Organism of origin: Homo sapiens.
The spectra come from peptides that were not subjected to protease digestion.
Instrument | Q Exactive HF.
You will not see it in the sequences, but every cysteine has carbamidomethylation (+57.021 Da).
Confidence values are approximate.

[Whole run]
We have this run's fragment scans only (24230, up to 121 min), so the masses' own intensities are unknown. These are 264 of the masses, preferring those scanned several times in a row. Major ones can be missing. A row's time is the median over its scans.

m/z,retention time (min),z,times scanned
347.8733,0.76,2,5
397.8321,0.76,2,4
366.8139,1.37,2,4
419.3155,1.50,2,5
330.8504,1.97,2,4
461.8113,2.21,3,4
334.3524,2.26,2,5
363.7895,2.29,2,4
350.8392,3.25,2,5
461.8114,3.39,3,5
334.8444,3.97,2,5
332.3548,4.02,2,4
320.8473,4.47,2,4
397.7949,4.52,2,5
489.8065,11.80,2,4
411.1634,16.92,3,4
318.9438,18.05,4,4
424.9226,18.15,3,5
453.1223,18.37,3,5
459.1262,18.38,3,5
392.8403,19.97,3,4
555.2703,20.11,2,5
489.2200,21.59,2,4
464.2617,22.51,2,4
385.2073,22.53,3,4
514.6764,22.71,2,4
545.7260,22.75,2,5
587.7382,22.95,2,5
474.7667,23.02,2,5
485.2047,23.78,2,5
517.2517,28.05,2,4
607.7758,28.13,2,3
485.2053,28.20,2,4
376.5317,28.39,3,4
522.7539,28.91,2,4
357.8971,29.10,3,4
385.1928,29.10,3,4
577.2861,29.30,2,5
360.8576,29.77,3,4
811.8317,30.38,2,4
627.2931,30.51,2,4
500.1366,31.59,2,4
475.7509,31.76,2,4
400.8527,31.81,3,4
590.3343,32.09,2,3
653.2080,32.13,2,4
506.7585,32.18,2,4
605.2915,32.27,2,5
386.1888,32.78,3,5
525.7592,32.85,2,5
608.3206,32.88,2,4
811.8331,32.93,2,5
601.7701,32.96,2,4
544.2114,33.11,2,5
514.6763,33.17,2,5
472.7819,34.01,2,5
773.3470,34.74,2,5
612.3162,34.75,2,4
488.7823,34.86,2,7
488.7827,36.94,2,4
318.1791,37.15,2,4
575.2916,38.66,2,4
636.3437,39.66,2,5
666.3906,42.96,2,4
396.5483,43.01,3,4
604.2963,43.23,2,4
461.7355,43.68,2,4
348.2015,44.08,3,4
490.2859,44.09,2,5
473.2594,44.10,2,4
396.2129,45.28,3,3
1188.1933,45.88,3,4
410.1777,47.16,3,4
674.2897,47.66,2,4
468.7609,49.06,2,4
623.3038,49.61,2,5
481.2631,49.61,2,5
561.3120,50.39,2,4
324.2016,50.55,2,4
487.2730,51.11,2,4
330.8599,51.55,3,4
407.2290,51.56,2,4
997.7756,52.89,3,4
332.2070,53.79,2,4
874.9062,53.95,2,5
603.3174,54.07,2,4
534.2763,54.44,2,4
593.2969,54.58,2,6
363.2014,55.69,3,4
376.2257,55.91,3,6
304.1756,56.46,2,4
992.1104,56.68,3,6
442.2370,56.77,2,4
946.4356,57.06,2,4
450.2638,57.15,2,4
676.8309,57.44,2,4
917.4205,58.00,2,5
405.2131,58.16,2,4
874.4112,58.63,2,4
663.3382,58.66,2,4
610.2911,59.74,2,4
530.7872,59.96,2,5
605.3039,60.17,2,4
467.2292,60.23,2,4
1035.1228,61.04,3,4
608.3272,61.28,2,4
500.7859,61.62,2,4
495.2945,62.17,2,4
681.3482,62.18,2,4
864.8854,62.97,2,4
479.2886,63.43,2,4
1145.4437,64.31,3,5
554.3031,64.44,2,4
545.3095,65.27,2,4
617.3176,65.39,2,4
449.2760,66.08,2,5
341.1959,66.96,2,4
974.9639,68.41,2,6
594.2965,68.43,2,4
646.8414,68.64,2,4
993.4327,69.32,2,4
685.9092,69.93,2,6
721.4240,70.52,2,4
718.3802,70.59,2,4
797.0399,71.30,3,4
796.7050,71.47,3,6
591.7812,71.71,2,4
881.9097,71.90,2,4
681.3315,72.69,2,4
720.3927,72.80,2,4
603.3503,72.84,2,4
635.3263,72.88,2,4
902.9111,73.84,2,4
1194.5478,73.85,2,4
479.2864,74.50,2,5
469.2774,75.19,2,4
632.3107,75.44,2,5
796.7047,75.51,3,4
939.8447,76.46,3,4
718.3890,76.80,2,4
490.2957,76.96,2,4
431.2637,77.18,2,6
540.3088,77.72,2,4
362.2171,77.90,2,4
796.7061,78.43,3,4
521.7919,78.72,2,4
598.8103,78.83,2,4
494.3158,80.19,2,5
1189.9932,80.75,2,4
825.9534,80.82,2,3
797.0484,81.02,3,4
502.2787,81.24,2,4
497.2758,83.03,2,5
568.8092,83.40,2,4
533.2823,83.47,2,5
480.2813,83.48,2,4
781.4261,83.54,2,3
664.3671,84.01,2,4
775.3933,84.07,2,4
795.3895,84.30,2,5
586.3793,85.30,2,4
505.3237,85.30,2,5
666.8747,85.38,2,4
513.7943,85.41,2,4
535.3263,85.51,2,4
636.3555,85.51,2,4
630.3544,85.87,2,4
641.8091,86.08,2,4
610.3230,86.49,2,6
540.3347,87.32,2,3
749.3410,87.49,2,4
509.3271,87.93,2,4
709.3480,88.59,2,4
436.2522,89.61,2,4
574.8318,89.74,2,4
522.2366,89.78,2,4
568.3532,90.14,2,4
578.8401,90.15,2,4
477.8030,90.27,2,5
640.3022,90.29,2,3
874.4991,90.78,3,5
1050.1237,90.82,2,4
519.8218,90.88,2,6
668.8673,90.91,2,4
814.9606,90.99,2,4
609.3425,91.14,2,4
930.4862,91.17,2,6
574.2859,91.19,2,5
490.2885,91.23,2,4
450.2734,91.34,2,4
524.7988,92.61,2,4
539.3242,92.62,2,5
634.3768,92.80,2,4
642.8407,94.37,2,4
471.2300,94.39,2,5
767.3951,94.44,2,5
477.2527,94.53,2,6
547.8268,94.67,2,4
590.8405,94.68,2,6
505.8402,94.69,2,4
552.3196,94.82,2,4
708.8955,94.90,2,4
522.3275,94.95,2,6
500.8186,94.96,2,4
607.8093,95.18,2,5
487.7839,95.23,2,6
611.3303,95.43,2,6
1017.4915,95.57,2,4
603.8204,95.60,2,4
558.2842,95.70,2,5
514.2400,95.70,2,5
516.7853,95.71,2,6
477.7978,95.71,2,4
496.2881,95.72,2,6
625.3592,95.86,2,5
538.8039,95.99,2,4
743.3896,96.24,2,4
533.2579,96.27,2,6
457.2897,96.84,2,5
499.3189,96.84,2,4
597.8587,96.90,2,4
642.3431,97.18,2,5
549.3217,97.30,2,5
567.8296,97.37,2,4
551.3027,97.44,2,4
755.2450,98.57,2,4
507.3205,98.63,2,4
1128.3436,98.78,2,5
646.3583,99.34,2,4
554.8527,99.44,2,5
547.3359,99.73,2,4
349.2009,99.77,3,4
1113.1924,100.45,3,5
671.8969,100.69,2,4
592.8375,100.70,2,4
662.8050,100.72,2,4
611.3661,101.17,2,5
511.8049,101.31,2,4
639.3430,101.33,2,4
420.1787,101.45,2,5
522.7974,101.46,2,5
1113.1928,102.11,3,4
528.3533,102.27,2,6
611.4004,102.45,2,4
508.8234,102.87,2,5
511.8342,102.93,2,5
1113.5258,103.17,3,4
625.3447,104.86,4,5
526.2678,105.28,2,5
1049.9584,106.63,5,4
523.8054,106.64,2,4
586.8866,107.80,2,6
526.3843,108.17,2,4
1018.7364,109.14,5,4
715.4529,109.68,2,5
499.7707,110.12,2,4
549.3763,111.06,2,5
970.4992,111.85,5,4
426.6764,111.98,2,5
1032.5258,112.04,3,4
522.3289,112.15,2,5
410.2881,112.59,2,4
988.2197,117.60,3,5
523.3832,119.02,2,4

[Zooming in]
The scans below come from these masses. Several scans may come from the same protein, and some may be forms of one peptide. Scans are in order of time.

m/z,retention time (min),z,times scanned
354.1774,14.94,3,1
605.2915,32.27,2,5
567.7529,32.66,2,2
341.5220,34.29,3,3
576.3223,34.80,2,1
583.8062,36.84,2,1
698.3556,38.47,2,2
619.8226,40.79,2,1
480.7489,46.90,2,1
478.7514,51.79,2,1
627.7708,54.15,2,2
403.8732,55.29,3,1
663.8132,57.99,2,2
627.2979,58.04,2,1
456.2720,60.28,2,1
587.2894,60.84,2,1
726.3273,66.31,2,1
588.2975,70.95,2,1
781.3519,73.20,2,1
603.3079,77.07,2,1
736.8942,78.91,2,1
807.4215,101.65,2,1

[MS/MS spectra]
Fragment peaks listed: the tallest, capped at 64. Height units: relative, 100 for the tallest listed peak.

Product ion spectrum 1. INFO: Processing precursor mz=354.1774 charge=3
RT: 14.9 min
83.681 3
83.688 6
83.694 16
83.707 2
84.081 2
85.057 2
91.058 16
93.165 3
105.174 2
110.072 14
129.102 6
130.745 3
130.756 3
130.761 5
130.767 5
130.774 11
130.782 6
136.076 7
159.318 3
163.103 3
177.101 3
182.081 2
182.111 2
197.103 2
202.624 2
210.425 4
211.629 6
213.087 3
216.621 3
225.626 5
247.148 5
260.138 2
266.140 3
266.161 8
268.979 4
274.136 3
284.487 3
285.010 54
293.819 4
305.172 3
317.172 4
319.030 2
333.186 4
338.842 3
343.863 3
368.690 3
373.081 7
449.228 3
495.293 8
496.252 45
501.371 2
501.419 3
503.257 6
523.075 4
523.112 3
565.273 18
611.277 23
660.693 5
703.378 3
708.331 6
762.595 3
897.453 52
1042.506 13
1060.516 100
Interpreted peaks: 84.081 (imm. K-NH3), 110.072 (imm. H), 136.076 (imm. Y), 177.101 (b3++), 182.081 (y1), 216.621 (b4-H2O++), 225.626 (b4++), 266.161 (b2), 274.136 (b5-H2O++), 496.252 (y4), 565.273 (b5), 611.277 (y5), 708.331 (y6), 1060.516 (precursor)
Best hit: HKSPDGRTY
Estimated confidence: secure

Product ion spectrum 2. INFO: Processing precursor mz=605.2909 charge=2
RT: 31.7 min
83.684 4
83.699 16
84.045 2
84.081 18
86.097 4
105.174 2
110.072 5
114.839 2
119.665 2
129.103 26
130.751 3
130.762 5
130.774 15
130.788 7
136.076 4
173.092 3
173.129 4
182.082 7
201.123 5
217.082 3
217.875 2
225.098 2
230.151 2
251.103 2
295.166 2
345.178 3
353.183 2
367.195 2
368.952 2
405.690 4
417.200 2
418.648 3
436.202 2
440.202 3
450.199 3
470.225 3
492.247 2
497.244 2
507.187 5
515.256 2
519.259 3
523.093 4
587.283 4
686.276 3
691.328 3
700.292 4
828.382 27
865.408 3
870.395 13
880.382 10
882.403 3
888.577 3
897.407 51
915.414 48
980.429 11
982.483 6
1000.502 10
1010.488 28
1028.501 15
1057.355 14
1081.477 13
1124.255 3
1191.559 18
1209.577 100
Interpreted peaks: 84.081 (imm. K-NH3), 86.097 (imm. L/I), 110.072 (imm. H), 136.076 (imm. Y), 173.129 (internal-SL-CO), 182.082 (y1), 201.123 (internal-SL), 217.082 (internal-TD), 225.098 (internal-HS), 230.151 (b2), 295.166 (y2), 345.178 (b3), 405.690 (b8-H2O++), 519.259 (y4), 691.328 (b7), 828.382 (b8), 865.408 (y8), 897.407 (b9-H2O), 915.414 (b9), 980.429 (y9), 1000.502 (a10), 1010.488 (b10-H2O), 1028.501 (b10), 1081.477 (y10), 1209.577 (precursor)
Best hit: KTDSTGTHSLY
Estimated confidence: secure

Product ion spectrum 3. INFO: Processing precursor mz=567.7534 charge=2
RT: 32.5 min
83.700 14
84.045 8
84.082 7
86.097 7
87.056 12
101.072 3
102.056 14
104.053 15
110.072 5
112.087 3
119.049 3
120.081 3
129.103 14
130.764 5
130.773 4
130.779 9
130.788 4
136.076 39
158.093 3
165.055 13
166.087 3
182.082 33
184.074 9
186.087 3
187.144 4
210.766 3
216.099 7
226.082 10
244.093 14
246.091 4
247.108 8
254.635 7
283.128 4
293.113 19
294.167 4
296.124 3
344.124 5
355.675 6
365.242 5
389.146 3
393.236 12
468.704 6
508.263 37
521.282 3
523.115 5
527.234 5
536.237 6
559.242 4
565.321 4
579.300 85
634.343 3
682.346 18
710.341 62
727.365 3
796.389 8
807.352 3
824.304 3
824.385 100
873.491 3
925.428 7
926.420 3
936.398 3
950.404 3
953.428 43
Interpreted peaks: 84.045 (imm. E-H2O), 87.056 (imm. N), 102.056 (imm. E), 104.053 (imm. M), 110.072 (imm. H), 112.087 (imm. R-NH3), 136.076 (imm. Y), 182.082 (y1), 216.099 (internal-NE-CO), 226.082 (internal-NE-H2O), 244.093 (internal-NE), 246.091 (internal-MN), 254.635 (b4++), 293.113 (y2-H2O), 294.167 (b2), 355.675 (b6++), 365.242 (a3), 393.236 (b3), 468.704 (b8-NH3++), 508.263 (b4), 559.242 (precursor-NH3++), 579.300 (b5), 682.346 (a6), 710.341 (b6), 796.389 (a7), 807.352 (b7-NH3), 824.385 (b7), 925.428 (a8), 936.398 (b8-NH3), 953.428 (b8)
Best hit: RHVDAMNEY
Estimated confidence: secure

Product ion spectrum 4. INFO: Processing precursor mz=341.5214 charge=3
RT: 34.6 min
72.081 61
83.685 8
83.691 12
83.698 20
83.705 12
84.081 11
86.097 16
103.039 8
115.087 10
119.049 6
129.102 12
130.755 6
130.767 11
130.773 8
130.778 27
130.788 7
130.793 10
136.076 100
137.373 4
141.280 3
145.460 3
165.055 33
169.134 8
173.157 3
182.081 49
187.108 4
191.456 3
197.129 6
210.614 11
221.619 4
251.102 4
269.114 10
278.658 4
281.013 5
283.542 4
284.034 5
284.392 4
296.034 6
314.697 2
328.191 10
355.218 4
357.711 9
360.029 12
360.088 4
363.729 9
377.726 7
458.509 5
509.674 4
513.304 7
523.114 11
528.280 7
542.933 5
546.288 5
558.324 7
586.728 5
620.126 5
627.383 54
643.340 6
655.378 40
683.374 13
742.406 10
Interpreted peaks: 72.081 (imm. V), 84.081 (imm. K-NH3), 129.102 (b2++), 136.076 (imm. Y), 169.134 (internal-PV-CO), 182.081 (y1), 187.108 (internal-VS), 197.129 (internal-PV), 221.619 (b4-NH3++), 251.102 (y2-H2O), 269.114 (y2), 278.658 (b5++), 328.191 (b6++), 377.726 (b7++), 546.288 (y5-H2O), 627.383 (a6), 655.378 (b6)
Best hit: KKSDPVVSY
Estimated confidence: secure

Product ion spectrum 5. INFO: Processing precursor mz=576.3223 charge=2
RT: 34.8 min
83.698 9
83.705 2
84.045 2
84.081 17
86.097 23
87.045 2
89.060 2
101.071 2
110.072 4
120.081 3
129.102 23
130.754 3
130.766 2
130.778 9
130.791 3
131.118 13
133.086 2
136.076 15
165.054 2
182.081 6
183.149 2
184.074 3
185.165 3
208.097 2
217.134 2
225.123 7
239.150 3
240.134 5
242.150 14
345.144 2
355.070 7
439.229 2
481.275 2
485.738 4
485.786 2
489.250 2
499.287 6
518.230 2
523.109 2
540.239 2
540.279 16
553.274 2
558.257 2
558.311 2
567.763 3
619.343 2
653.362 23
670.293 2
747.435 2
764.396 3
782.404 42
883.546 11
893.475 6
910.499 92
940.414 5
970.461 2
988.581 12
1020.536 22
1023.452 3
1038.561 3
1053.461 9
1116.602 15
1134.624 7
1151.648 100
Interpreted peaks: 84.045 (imm. E-H2O), 84.081 (imm. K-NH3), 86.097 (imm. L/I), 101.071 (imm. Q), 136.076 (imm. Y), 182.081 (y1), 225.123 (b2-NH3), 242.150 (b2), 439.229 (y3), 481.275 (b4-H2O), 485.786 (b8++), 499.287 (b4), 540.279 (y4), 653.362 (y5), 764.396 (y6-H2O), 782.404 (y6), 893.475 (y7-NH3), 910.499 (y7), 1038.561 (y8), 1151.648 (precursor)
Best hit: LQKEITTRY
Estimated confidence: secure

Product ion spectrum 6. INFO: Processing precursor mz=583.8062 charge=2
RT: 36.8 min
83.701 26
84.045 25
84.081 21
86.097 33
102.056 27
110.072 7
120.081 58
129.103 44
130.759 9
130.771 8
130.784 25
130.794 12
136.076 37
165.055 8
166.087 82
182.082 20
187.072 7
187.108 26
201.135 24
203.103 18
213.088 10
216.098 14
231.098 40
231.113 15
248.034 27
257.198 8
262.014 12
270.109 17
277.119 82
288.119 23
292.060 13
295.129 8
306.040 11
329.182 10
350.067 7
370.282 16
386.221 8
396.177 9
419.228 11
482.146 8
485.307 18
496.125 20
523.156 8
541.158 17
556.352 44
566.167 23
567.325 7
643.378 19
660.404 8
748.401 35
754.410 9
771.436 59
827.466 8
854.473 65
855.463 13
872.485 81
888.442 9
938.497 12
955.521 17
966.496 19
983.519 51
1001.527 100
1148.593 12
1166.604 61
Interpreted peaks: 84.045 (imm. E-H2O), 84.081 (imm. K-NH3), 86.097 (imm. L/I), 102.056 (imm. E), 120.081 (imm. F), 166.087 (y1), 187.072 (internal-DA), 203.103 (internal-TE-CO), 213.088 (internal-TE-H2O), 216.098 (internal-SQ), 231.098 (internal-TE), 257.198 (b2), 277.119 (y2-H2O), 295.129 (y2), 370.282 (b3), 386.221 (b7++), 396.177 (y3), 485.307 (b4), 643.378 (b6), 754.410 (b7-NH3), 771.436 (b7), 854.473 (b8-H2O), 855.463 (b8-NH3), 872.485 (b8), 983.519 (b9-H2O), 1001.527 (b9), 1166.604 (precursor)
Best hit: KKIDASQTEF
Estimated confidence: secure

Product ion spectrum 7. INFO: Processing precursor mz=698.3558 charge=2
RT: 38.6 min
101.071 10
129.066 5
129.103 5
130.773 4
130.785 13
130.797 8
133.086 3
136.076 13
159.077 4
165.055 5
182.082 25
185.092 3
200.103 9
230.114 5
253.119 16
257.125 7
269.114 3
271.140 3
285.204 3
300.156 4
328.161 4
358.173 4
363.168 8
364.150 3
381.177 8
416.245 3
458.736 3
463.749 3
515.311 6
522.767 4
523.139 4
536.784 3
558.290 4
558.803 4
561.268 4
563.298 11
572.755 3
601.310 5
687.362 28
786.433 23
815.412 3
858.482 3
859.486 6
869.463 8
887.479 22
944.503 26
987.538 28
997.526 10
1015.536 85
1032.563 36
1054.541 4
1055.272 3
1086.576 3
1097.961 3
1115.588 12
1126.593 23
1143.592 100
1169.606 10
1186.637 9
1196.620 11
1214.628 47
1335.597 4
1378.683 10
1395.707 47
Interpreted peaks: 101.071 (imm. Q), 129.066 (internal-GA), 136.076 (imm. Y), 159.077 (internal-TG), 182.082 (y1), 200.103 (internal-AQ), 230.114 (internal-TGA), 253.119 (y2), 257.125 (internal-GAQ), 271.140 (internal-AQA), 285.204 (b2), 328.161 (internal-GAQA), 358.173 (internal-TGAQ), 363.168 (y3-H2O), 364.150 (y3-NH3), 381.177 (y3), 416.245 (b3), 463.749 (b9-H2O++), 515.311 (b4), 563.298 (b11-H2O++), 687.362 (b6), 786.433 (b7), 859.486 (a8), 869.463 (b8-H2O), 887.479 (b8), 944.503 (b9), 987.538 (a10), 997.526 (b10-H2O), 1015.536 (b10), 1143.592 (b11), 1186.637 (a12), 1196.620 (b12-H2O), 1214.628 (b12), 1395.707 (precursor)
Best hit: RKMVGDVTGAQAY
Estimated confidence: secure

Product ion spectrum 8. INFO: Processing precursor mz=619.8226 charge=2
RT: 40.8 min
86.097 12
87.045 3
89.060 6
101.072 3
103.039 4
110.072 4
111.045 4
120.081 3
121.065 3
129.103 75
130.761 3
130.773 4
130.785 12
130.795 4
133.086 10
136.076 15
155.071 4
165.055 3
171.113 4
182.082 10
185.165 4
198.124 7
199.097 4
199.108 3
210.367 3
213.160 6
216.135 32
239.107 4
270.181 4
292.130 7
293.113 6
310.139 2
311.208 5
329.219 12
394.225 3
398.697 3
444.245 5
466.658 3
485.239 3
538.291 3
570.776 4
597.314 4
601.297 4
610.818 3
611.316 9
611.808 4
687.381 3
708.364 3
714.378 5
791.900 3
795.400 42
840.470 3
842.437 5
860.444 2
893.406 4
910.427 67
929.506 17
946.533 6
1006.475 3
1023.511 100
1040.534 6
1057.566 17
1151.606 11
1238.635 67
Interpreted peaks: 86.097 (imm. L/I), 101.072 (imm. Q), 136.076 (imm. Y), 182.082 (y1), 198.124 (b2-H2O), 199.108 (b2-NH3), 216.135 (b2), 292.130 (y2-H2O), 293.113 (y2-NH3), 310.139 (y2), 311.208 (b3-H2O), 329.219 (b3), 444.245 (b4), 610.818 (precursor-H2O++), 611.316 (precursor-NH3++), 687.381 (b6), 708.364 (y5), 795.400 (y6), 893.406 (y7-NH3), 910.427 (y7), 929.506 (b8), 1006.475 (y8-NH3), 1023.511 (y8), 1040.534 (b9-NH3), 1057.566 (b9), 1151.606 (y9), 1238.635 (precursor)
Best hit: SKIDSRLEQY
Estimated confidence: secure

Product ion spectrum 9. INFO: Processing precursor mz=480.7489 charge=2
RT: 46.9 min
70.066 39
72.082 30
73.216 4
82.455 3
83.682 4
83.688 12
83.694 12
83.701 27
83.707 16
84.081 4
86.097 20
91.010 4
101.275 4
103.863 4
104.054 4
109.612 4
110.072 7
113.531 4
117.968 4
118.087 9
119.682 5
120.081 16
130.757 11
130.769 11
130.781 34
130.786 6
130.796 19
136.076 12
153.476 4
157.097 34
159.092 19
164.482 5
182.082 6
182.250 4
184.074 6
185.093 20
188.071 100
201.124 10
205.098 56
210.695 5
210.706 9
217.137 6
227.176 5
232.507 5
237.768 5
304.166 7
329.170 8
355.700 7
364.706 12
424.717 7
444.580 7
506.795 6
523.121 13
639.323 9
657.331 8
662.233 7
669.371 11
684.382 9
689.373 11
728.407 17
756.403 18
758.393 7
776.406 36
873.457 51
Interpreted peaks: 70.066 (imm. P), 72.082 (imm. V), 157.097 (a2), 159.092 (imm. W), 185.093 (b2), 201.124 (internal-TV), 205.098 (y1), 304.166 (y2), 329.170 (b7++), 639.323 (b7-H2O), 657.331 (b7), 689.373 (y6), 728.407 (a8), 756.403 (b8), 758.393 (y7-H2O), 776.406 (y7), 873.457 (y8)
Best hit: SPSGRATVW
Estimated confidence: secure

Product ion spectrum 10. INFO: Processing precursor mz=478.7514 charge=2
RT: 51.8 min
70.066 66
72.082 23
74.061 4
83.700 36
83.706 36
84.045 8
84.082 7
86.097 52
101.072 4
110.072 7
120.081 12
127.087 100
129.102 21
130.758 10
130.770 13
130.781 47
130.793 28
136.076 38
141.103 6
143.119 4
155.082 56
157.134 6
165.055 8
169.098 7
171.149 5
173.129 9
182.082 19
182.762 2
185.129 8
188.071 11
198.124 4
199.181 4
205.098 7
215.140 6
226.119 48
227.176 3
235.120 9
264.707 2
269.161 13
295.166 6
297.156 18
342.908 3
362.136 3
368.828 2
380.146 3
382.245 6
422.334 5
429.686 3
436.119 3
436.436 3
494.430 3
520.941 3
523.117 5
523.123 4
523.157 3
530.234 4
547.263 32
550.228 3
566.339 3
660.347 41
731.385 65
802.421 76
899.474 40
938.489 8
Interpreted peaks: 70.066 (imm. P), 84.045 (imm. E-H2O), 86.097 (imm. L/I), 127.087 (a2), 141.103 (internal-PA-CO), 155.082 (b2), 157.134 (internal-AI-CO), 169.098 (internal-PA), 185.129 (internal-AI), 198.124 (a3), 205.098 (y1), 226.119 (b3), 269.161 (a4), 297.156 (b4), 530.234 (y4-NH3), 547.263 (y4), 566.339 (b6), 660.347 (y5), 731.385 (y6), 802.421 (y7), 899.474 (y8)
Best hit: GPAAIREGW
Estimated confidence: secure

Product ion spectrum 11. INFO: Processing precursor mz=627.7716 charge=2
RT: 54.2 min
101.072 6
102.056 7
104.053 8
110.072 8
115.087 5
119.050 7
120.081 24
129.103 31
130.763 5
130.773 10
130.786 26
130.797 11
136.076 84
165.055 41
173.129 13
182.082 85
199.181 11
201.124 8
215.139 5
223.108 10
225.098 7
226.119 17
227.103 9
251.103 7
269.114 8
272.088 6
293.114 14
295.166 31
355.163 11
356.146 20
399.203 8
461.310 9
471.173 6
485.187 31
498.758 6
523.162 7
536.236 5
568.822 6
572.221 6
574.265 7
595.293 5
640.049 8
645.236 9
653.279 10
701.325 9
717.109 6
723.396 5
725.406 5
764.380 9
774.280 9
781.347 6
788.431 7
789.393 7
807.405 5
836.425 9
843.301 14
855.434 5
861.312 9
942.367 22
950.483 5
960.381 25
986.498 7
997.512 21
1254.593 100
Interpreted peaks: 102.056 (imm. E), 136.076 (imm. Y), 182.082 (y1), 272.088 (b3-H2O), 295.166 (y2), 356.146 (internal-PEE), 471.173 (internal-DPEE), 485.187 (internal-PEEE), 572.221 (internal-PEEES), 645.236 (b6), 774.280 (b7), 843.301 (b8-H2O), 861.312 (b8), 942.367 (b9-H2O), 960.381 (b9)
Best hit: SSDPEEESVLY
Estimated confidence: secure

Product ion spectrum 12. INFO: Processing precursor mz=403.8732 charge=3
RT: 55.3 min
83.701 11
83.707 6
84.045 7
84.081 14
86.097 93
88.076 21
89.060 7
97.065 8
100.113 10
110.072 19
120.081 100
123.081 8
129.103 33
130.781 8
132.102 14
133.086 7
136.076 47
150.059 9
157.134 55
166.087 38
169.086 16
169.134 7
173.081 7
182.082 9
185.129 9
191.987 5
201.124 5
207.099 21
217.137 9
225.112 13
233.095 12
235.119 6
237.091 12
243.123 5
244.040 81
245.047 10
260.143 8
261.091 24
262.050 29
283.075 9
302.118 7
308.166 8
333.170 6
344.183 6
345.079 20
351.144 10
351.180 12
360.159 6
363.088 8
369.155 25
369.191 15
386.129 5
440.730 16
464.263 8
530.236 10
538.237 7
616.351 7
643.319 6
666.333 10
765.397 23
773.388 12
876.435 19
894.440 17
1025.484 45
Interpreted peaks: 84.045 (imm. E-H2O), 84.081 (imm. K-NH3), 86.097 (imm. L/I), 150.059 (y1), 157.134 (a2), 185.129 (b2), 261.091 (y2-H2O), 360.159 (internal-MEV), 538.237 (y4), 666.333 (y5), 765.397 (y6), 876.435 (y7-H2O), 894.440 (y7), 1025.484 (y8)
Best hit: ALMEVKMKEM
Estimated confidence: secure

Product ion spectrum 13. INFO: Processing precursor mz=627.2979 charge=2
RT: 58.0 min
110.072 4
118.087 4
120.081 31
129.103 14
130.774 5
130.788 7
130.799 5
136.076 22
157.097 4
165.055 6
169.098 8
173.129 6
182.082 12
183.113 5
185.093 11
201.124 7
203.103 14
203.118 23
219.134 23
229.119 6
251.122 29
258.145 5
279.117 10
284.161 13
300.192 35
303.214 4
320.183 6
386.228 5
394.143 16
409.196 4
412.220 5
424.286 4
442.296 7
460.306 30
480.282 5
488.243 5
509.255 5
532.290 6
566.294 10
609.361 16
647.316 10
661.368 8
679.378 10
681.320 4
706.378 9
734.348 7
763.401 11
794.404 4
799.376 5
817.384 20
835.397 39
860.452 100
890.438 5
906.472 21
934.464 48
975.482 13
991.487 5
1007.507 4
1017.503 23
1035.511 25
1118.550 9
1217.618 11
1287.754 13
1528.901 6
Interpreted peaks: 120.081 (imm. F), 136.076 (imm. Y), 182.082 (y1), 251.122 (a2), 279.117 (b2), 394.143 (b3), 412.220 (internal-PEGK), 480.282 (y4), 488.243 (y9++), 566.294 (internal-PGPEGK), 706.378 (y6), 763.401 (y7), 860.452 (y8), 975.482 (y9)
Best hit: FMDPGPEGKLY
Estimated confidence: secure

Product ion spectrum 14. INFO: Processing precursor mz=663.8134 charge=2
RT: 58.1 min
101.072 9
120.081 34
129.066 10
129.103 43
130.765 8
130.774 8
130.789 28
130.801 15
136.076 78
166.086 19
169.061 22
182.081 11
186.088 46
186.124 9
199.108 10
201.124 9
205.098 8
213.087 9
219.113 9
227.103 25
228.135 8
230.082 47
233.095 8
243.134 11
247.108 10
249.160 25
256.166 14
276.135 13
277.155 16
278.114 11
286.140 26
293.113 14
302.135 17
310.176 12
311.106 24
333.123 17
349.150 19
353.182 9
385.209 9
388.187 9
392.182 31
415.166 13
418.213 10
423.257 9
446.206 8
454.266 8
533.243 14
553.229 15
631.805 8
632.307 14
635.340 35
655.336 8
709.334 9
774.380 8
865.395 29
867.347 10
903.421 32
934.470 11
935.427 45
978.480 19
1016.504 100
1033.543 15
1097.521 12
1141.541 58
Interpreted peaks: 101.072 (imm. Q), 136.076 (imm. Y), 169.061 (b2-NH3), 182.081 (y1), 186.088 (b2), 310.176 (y2), 349.150 (b3), 392.182 (internal-YLD), 423.257 (y3), 454.266 (internal-PDLK), 635.340 (y5), 865.395 (y7), 978.480 (y8), 1141.541 (y9)
Best hit: GQYLDDPDLKY
Estimated confidence: secure

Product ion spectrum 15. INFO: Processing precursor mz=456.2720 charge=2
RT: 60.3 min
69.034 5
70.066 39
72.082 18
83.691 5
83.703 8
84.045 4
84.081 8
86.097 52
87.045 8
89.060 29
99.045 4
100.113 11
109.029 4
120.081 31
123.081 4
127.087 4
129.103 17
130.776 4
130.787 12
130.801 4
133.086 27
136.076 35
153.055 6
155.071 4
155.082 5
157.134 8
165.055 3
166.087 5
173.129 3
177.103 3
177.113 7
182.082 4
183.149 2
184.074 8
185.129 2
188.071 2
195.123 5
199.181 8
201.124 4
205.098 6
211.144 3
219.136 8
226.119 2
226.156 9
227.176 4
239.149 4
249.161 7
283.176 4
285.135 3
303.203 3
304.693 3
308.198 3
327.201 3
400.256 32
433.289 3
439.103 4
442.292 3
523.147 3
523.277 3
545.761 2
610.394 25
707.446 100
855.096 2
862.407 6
Interpreted peaks: 70.066 (imm. P), 72.082 (imm. V), 84.081 (imm. K-NH3), 86.097 (imm. L/I), 120.081 (imm. F), 127.087 (internal-GP-CO), 155.082 (internal-GP), 177.103 (a2), 183.149 (internal-PI-CO), 205.098 (b2), 211.144 (internal-PI), 226.156 (internal-PK), 283.176 (internal-PKG), 303.203 (y3), 308.198 (internal-PPI), 400.256 (y4), 610.394 (y6), 707.446 (y7)
Best hit: FGPPIPKGV
Estimated confidence: favoured

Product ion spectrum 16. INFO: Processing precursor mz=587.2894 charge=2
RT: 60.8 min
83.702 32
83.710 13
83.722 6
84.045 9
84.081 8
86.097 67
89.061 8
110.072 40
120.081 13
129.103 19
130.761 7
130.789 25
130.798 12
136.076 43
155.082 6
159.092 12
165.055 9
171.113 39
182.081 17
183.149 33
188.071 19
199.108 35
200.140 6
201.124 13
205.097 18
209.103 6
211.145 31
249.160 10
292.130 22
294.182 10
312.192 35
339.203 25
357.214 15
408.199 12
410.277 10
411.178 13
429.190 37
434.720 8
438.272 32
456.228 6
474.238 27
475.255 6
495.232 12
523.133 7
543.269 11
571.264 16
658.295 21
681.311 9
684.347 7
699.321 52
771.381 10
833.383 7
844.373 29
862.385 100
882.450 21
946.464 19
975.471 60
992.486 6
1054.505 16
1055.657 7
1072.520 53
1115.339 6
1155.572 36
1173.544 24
Interpreted peaks: 86.097 (imm. L/I), 110.072 (imm. H), 136.076 (imm. Y), 159.092 (imm. W), 171.113 (a2), 183.149 (internal-PL-CO), 199.108 (b2), 205.097 (y1), 211.145 (internal-PL), 292.130 (y2), 294.182 (b3-H2O), 312.192 (b3), 408.199 (internal-GNVH), 411.178 (y3-H2O), 429.190 (y3), 475.255 (b4), 681.311 (y6-H2O), 699.321 (y6), 844.373 (y7-H2O), 862.385 (y7), 882.450 (b8), 975.471 (y8), 1054.505 (y9-H2O), 1072.520 (y9)
Best hit: TPLYGNVHSW
Estimated confidence: secure

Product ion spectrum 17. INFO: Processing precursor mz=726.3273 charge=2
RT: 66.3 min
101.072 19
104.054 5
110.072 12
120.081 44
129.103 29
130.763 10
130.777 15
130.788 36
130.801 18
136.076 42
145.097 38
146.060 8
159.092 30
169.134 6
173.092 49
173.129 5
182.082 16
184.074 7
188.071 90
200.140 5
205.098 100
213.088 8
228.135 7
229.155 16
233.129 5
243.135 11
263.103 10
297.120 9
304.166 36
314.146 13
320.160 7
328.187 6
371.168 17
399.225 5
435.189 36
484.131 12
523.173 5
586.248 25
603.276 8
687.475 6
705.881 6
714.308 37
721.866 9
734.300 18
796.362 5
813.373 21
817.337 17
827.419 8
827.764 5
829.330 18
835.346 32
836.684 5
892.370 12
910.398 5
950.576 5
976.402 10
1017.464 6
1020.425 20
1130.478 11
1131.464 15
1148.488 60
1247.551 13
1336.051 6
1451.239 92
Interpreted peaks: 101.072 (imm. Q), 120.081 (imm. F), 145.097 (a2), 159.092 (imm. W), 173.092 (b2), 200.140 (internal-QV-CO), 205.098 (y1), 213.088 (internal-DP), 228.135 (internal-QV), 263.103 (internal-FD), 304.166 (y2), 314.146 (internal-GQQ), 320.160 (b3), 435.189 (b4), 586.248 (internal-PDSTGQ), 734.300 (b7), 817.337 (b8-H2O), 835.346 (b8), 892.370 (b9), 1017.464 (y9), 1020.425 (b10), 1130.478 (b11-H2O), 1131.464 (b11-NH3), 1148.488 (b11), 1247.551 (b12)
Best hit: TAFDPDSTGQQVW
Estimated confidence: secure

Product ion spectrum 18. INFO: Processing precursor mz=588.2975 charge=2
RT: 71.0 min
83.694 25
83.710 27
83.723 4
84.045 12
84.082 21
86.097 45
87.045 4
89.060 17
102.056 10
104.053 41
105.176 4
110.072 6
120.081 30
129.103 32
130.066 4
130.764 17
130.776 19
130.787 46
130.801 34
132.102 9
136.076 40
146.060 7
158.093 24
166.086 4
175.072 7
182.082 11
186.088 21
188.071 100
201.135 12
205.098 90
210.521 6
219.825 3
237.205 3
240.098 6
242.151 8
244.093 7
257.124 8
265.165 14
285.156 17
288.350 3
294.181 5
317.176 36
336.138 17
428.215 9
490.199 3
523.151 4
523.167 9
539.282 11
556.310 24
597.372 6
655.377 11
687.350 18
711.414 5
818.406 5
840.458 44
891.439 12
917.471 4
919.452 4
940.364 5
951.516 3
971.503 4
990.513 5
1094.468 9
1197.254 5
Interpreted peaks: 84.045 (imm. E-H2O), 84.082 (imm. K-NH3), 86.097 (imm. L/I), 102.056 (imm. E), 104.053 (imm. M), 158.093 (a2), 186.088 (b2), 205.098 (y1), 285.156 (b3), 336.138 (y2), 428.215 (internal-ALNE), 597.372 (b6), 711.414 (b7), 840.458 (b8), 891.439 (y7), 971.503 (b9), 990.513 (y8)
Best hit: NAVKALNEMW
Estimated confidence: secure

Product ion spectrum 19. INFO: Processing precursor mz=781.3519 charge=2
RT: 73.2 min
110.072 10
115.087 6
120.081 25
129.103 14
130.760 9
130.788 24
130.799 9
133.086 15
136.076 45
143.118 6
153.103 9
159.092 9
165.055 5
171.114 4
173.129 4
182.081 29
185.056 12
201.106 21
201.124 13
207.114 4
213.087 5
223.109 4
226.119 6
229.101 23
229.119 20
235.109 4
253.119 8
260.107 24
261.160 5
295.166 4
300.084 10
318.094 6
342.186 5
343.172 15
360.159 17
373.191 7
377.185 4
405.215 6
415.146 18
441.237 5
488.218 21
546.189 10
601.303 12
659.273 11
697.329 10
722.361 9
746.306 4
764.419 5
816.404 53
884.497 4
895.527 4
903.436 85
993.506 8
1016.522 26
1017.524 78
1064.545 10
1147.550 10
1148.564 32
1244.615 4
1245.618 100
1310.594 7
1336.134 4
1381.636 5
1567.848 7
Interpreted peaks: 120.081 (imm. F), 136.076 (imm. Y), 182.081 (y1), 185.056 (b2-H2O), 235.109 (y2-H2O), 253.119 (y2), 300.084 (b3-H2O), 318.094 (b3), 342.186 (internal-PML), 415.146 (b4), 546.189 (b5), 659.273 (b6), 746.306 (b7), 816.404 (y6), 903.436 (y7), 1016.522 (y8), 1244.615 (y10)
Best hit: DSDPMLSPRFYAY
Estimated confidence: secure

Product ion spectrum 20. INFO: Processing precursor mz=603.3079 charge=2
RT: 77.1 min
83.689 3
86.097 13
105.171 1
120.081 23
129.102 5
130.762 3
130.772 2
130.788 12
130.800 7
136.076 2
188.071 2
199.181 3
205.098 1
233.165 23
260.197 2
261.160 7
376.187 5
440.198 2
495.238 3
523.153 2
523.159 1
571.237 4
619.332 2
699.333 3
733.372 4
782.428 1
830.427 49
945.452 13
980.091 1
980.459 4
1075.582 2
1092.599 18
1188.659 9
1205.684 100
Interpreted peaks: 86.097 (imm. L/I), 120.081 (imm. F), 233.165 (a2), 260.197 (y2), 261.160 (b2), 376.187 (b3), 440.198 (internal-PGGPM), 571.237 (internal-PGGPMM), 619.332 (y5), 733.372 (y7), 830.427 (y8), 945.452 (y9)
Best hit: FLDPGGPMMKL
Estimated confidence: secure

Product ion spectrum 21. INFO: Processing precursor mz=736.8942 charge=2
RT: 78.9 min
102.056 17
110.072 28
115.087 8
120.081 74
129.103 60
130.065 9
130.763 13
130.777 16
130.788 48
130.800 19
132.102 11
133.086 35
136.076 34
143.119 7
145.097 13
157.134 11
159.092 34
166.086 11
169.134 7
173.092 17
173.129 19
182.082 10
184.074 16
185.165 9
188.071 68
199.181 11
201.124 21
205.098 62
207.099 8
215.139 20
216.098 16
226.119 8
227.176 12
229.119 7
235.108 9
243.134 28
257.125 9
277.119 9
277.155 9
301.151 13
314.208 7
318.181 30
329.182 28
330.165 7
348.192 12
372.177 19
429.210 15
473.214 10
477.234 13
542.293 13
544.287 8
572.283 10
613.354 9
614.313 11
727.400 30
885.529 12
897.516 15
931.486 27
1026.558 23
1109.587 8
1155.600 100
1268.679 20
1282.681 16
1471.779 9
Interpreted peaks: 102.056 (imm. E), 145.097 (a2), 159.092 (imm. W), 173.092 (b2), 205.098 (y1), 301.151 (b3), 318.181 (y2), 372.177 (internal-LEE), 429.210 (b4), 542.293 (b5), 897.516 (b8), 931.486 (y7), 1026.558 (b9), 1155.600 (b10), 1268.679 (b11), 1282.681 (y10-H2O)
Best hit: TAQQINKLEELW
Estimated confidence: secure

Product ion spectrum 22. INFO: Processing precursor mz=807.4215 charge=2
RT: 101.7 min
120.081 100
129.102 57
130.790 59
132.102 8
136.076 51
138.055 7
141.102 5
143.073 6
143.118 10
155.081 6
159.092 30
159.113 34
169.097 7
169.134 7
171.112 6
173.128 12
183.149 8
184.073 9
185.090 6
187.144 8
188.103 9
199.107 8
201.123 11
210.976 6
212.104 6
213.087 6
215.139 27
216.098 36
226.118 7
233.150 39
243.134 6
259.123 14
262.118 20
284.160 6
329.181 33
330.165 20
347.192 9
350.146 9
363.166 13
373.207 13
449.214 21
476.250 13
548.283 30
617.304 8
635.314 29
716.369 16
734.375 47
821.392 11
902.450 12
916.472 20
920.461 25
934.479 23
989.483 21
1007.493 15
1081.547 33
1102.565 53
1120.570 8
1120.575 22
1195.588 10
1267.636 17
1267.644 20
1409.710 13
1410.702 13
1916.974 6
Interpreted peaks: 120.081 (imm. F), 132.102 (y1), 159.092 (imm. W), 159.113 (a2), 169.097 (b2-H2O), 173.128 (internal-SL-CO), 185.090 (internal-PD-CO), 188.103 (internal-NT-CO), 201.123 (internal-SL), 213.087 (internal-PD), 215.139 (y2-H2O), 216.098 (internal-NT), 233.150 (y2), 262.118 (internal-FN), 284.160 (b3), 329.181 (y3-H2O), 330.165 (y3-NH3), 347.192 (y3), 350.146 (internal-PDH), 363.166 (internal-FNT), 449.214 (internal-VPDH), 476.250 (y4-H2O), 548.283 (internal-PDHVV), 617.304 (b6-H2O), 635.314 (b6), 716.369 (b7-H2O), 902.450 (b8-H2O), 920.461 (b8), 989.483 (b9-H2O), 1007.493 (b9), 1102.565 (b10-H2O), 1120.575 (b10), 1267.644 (b11), 1409.710 (y12-H2O), 1410.702 (y12-NH3)
Best hit: SVPDHVVWSLFNTL
Estimated confidence: secure

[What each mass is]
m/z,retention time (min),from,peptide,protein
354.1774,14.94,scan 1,HKSPDGRTY,PRPF40A
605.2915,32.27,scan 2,KTDSTGTHSLY,SIPA1L1 (or a close relative)
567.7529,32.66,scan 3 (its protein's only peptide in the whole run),RHVDAMNEY,TTC14 (rests on one peptide)
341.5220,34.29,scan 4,KKSDPVVSY,EEF2
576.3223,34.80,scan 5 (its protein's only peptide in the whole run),LQKEITTRY,EPCAM (rests on one peptide)
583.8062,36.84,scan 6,KKIDASQTEF,SEC31A
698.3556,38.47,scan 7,RKMVGDVTGAQAY,IFITM3 (or a close relative)
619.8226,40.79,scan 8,SKIDSRLEQY,CALD1
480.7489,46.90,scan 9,SPSGRATVW,SEC31A
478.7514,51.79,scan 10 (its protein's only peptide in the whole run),GPAAIREGW,SRM (rests on one peptide)
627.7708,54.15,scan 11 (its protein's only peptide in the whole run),SSDPEEESVLY,TOMM34 (rests on one peptide)
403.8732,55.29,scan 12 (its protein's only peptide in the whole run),ALMEVKMKEM,THAP11 (rests on one peptide)
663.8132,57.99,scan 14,GQYLDDPDLKY,DNMT1
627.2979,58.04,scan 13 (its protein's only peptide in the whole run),FMDPGPEGKLY,PHKA1 (rests on one peptide)
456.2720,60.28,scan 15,FGPPIPKGV (uncertain),"SIPA1L1 (or a close relative), if the peptide is right"
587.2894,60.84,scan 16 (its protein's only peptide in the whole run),TPLYGNVHSW,BCOR (rests on one peptide)
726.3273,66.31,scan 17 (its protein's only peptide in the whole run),TAFDPDSTGQQVW,GBA2 (rests on one peptide)
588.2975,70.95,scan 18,NAVKALNEMW,PDS5A (or a close relative)
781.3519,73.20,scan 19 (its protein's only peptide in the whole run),DSDPMLSPRFYAY,FAM13A (rests on one peptide)
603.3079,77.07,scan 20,FLDPGGPMMKL,SMPD4
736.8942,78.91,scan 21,TAQQINKLEELW,UPF1
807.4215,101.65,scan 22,SVPDHVVWSLFNTL,IFITM3 (or a close relative)

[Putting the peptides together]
- Scans 6 and 9: 2 peptides of Protein transport protein Sec31A (SEC31A, O94979). These scans cover residues 188-196 and 460-469 of its 1220 residues.
- Scans 7 and 22: 2 peptides of Interferon-induced transmembrane protein 3 (IFITM3, Q01628). These scans cover residues 53-66 and 87-99 of its 133 residues. Each could also come from a close relative.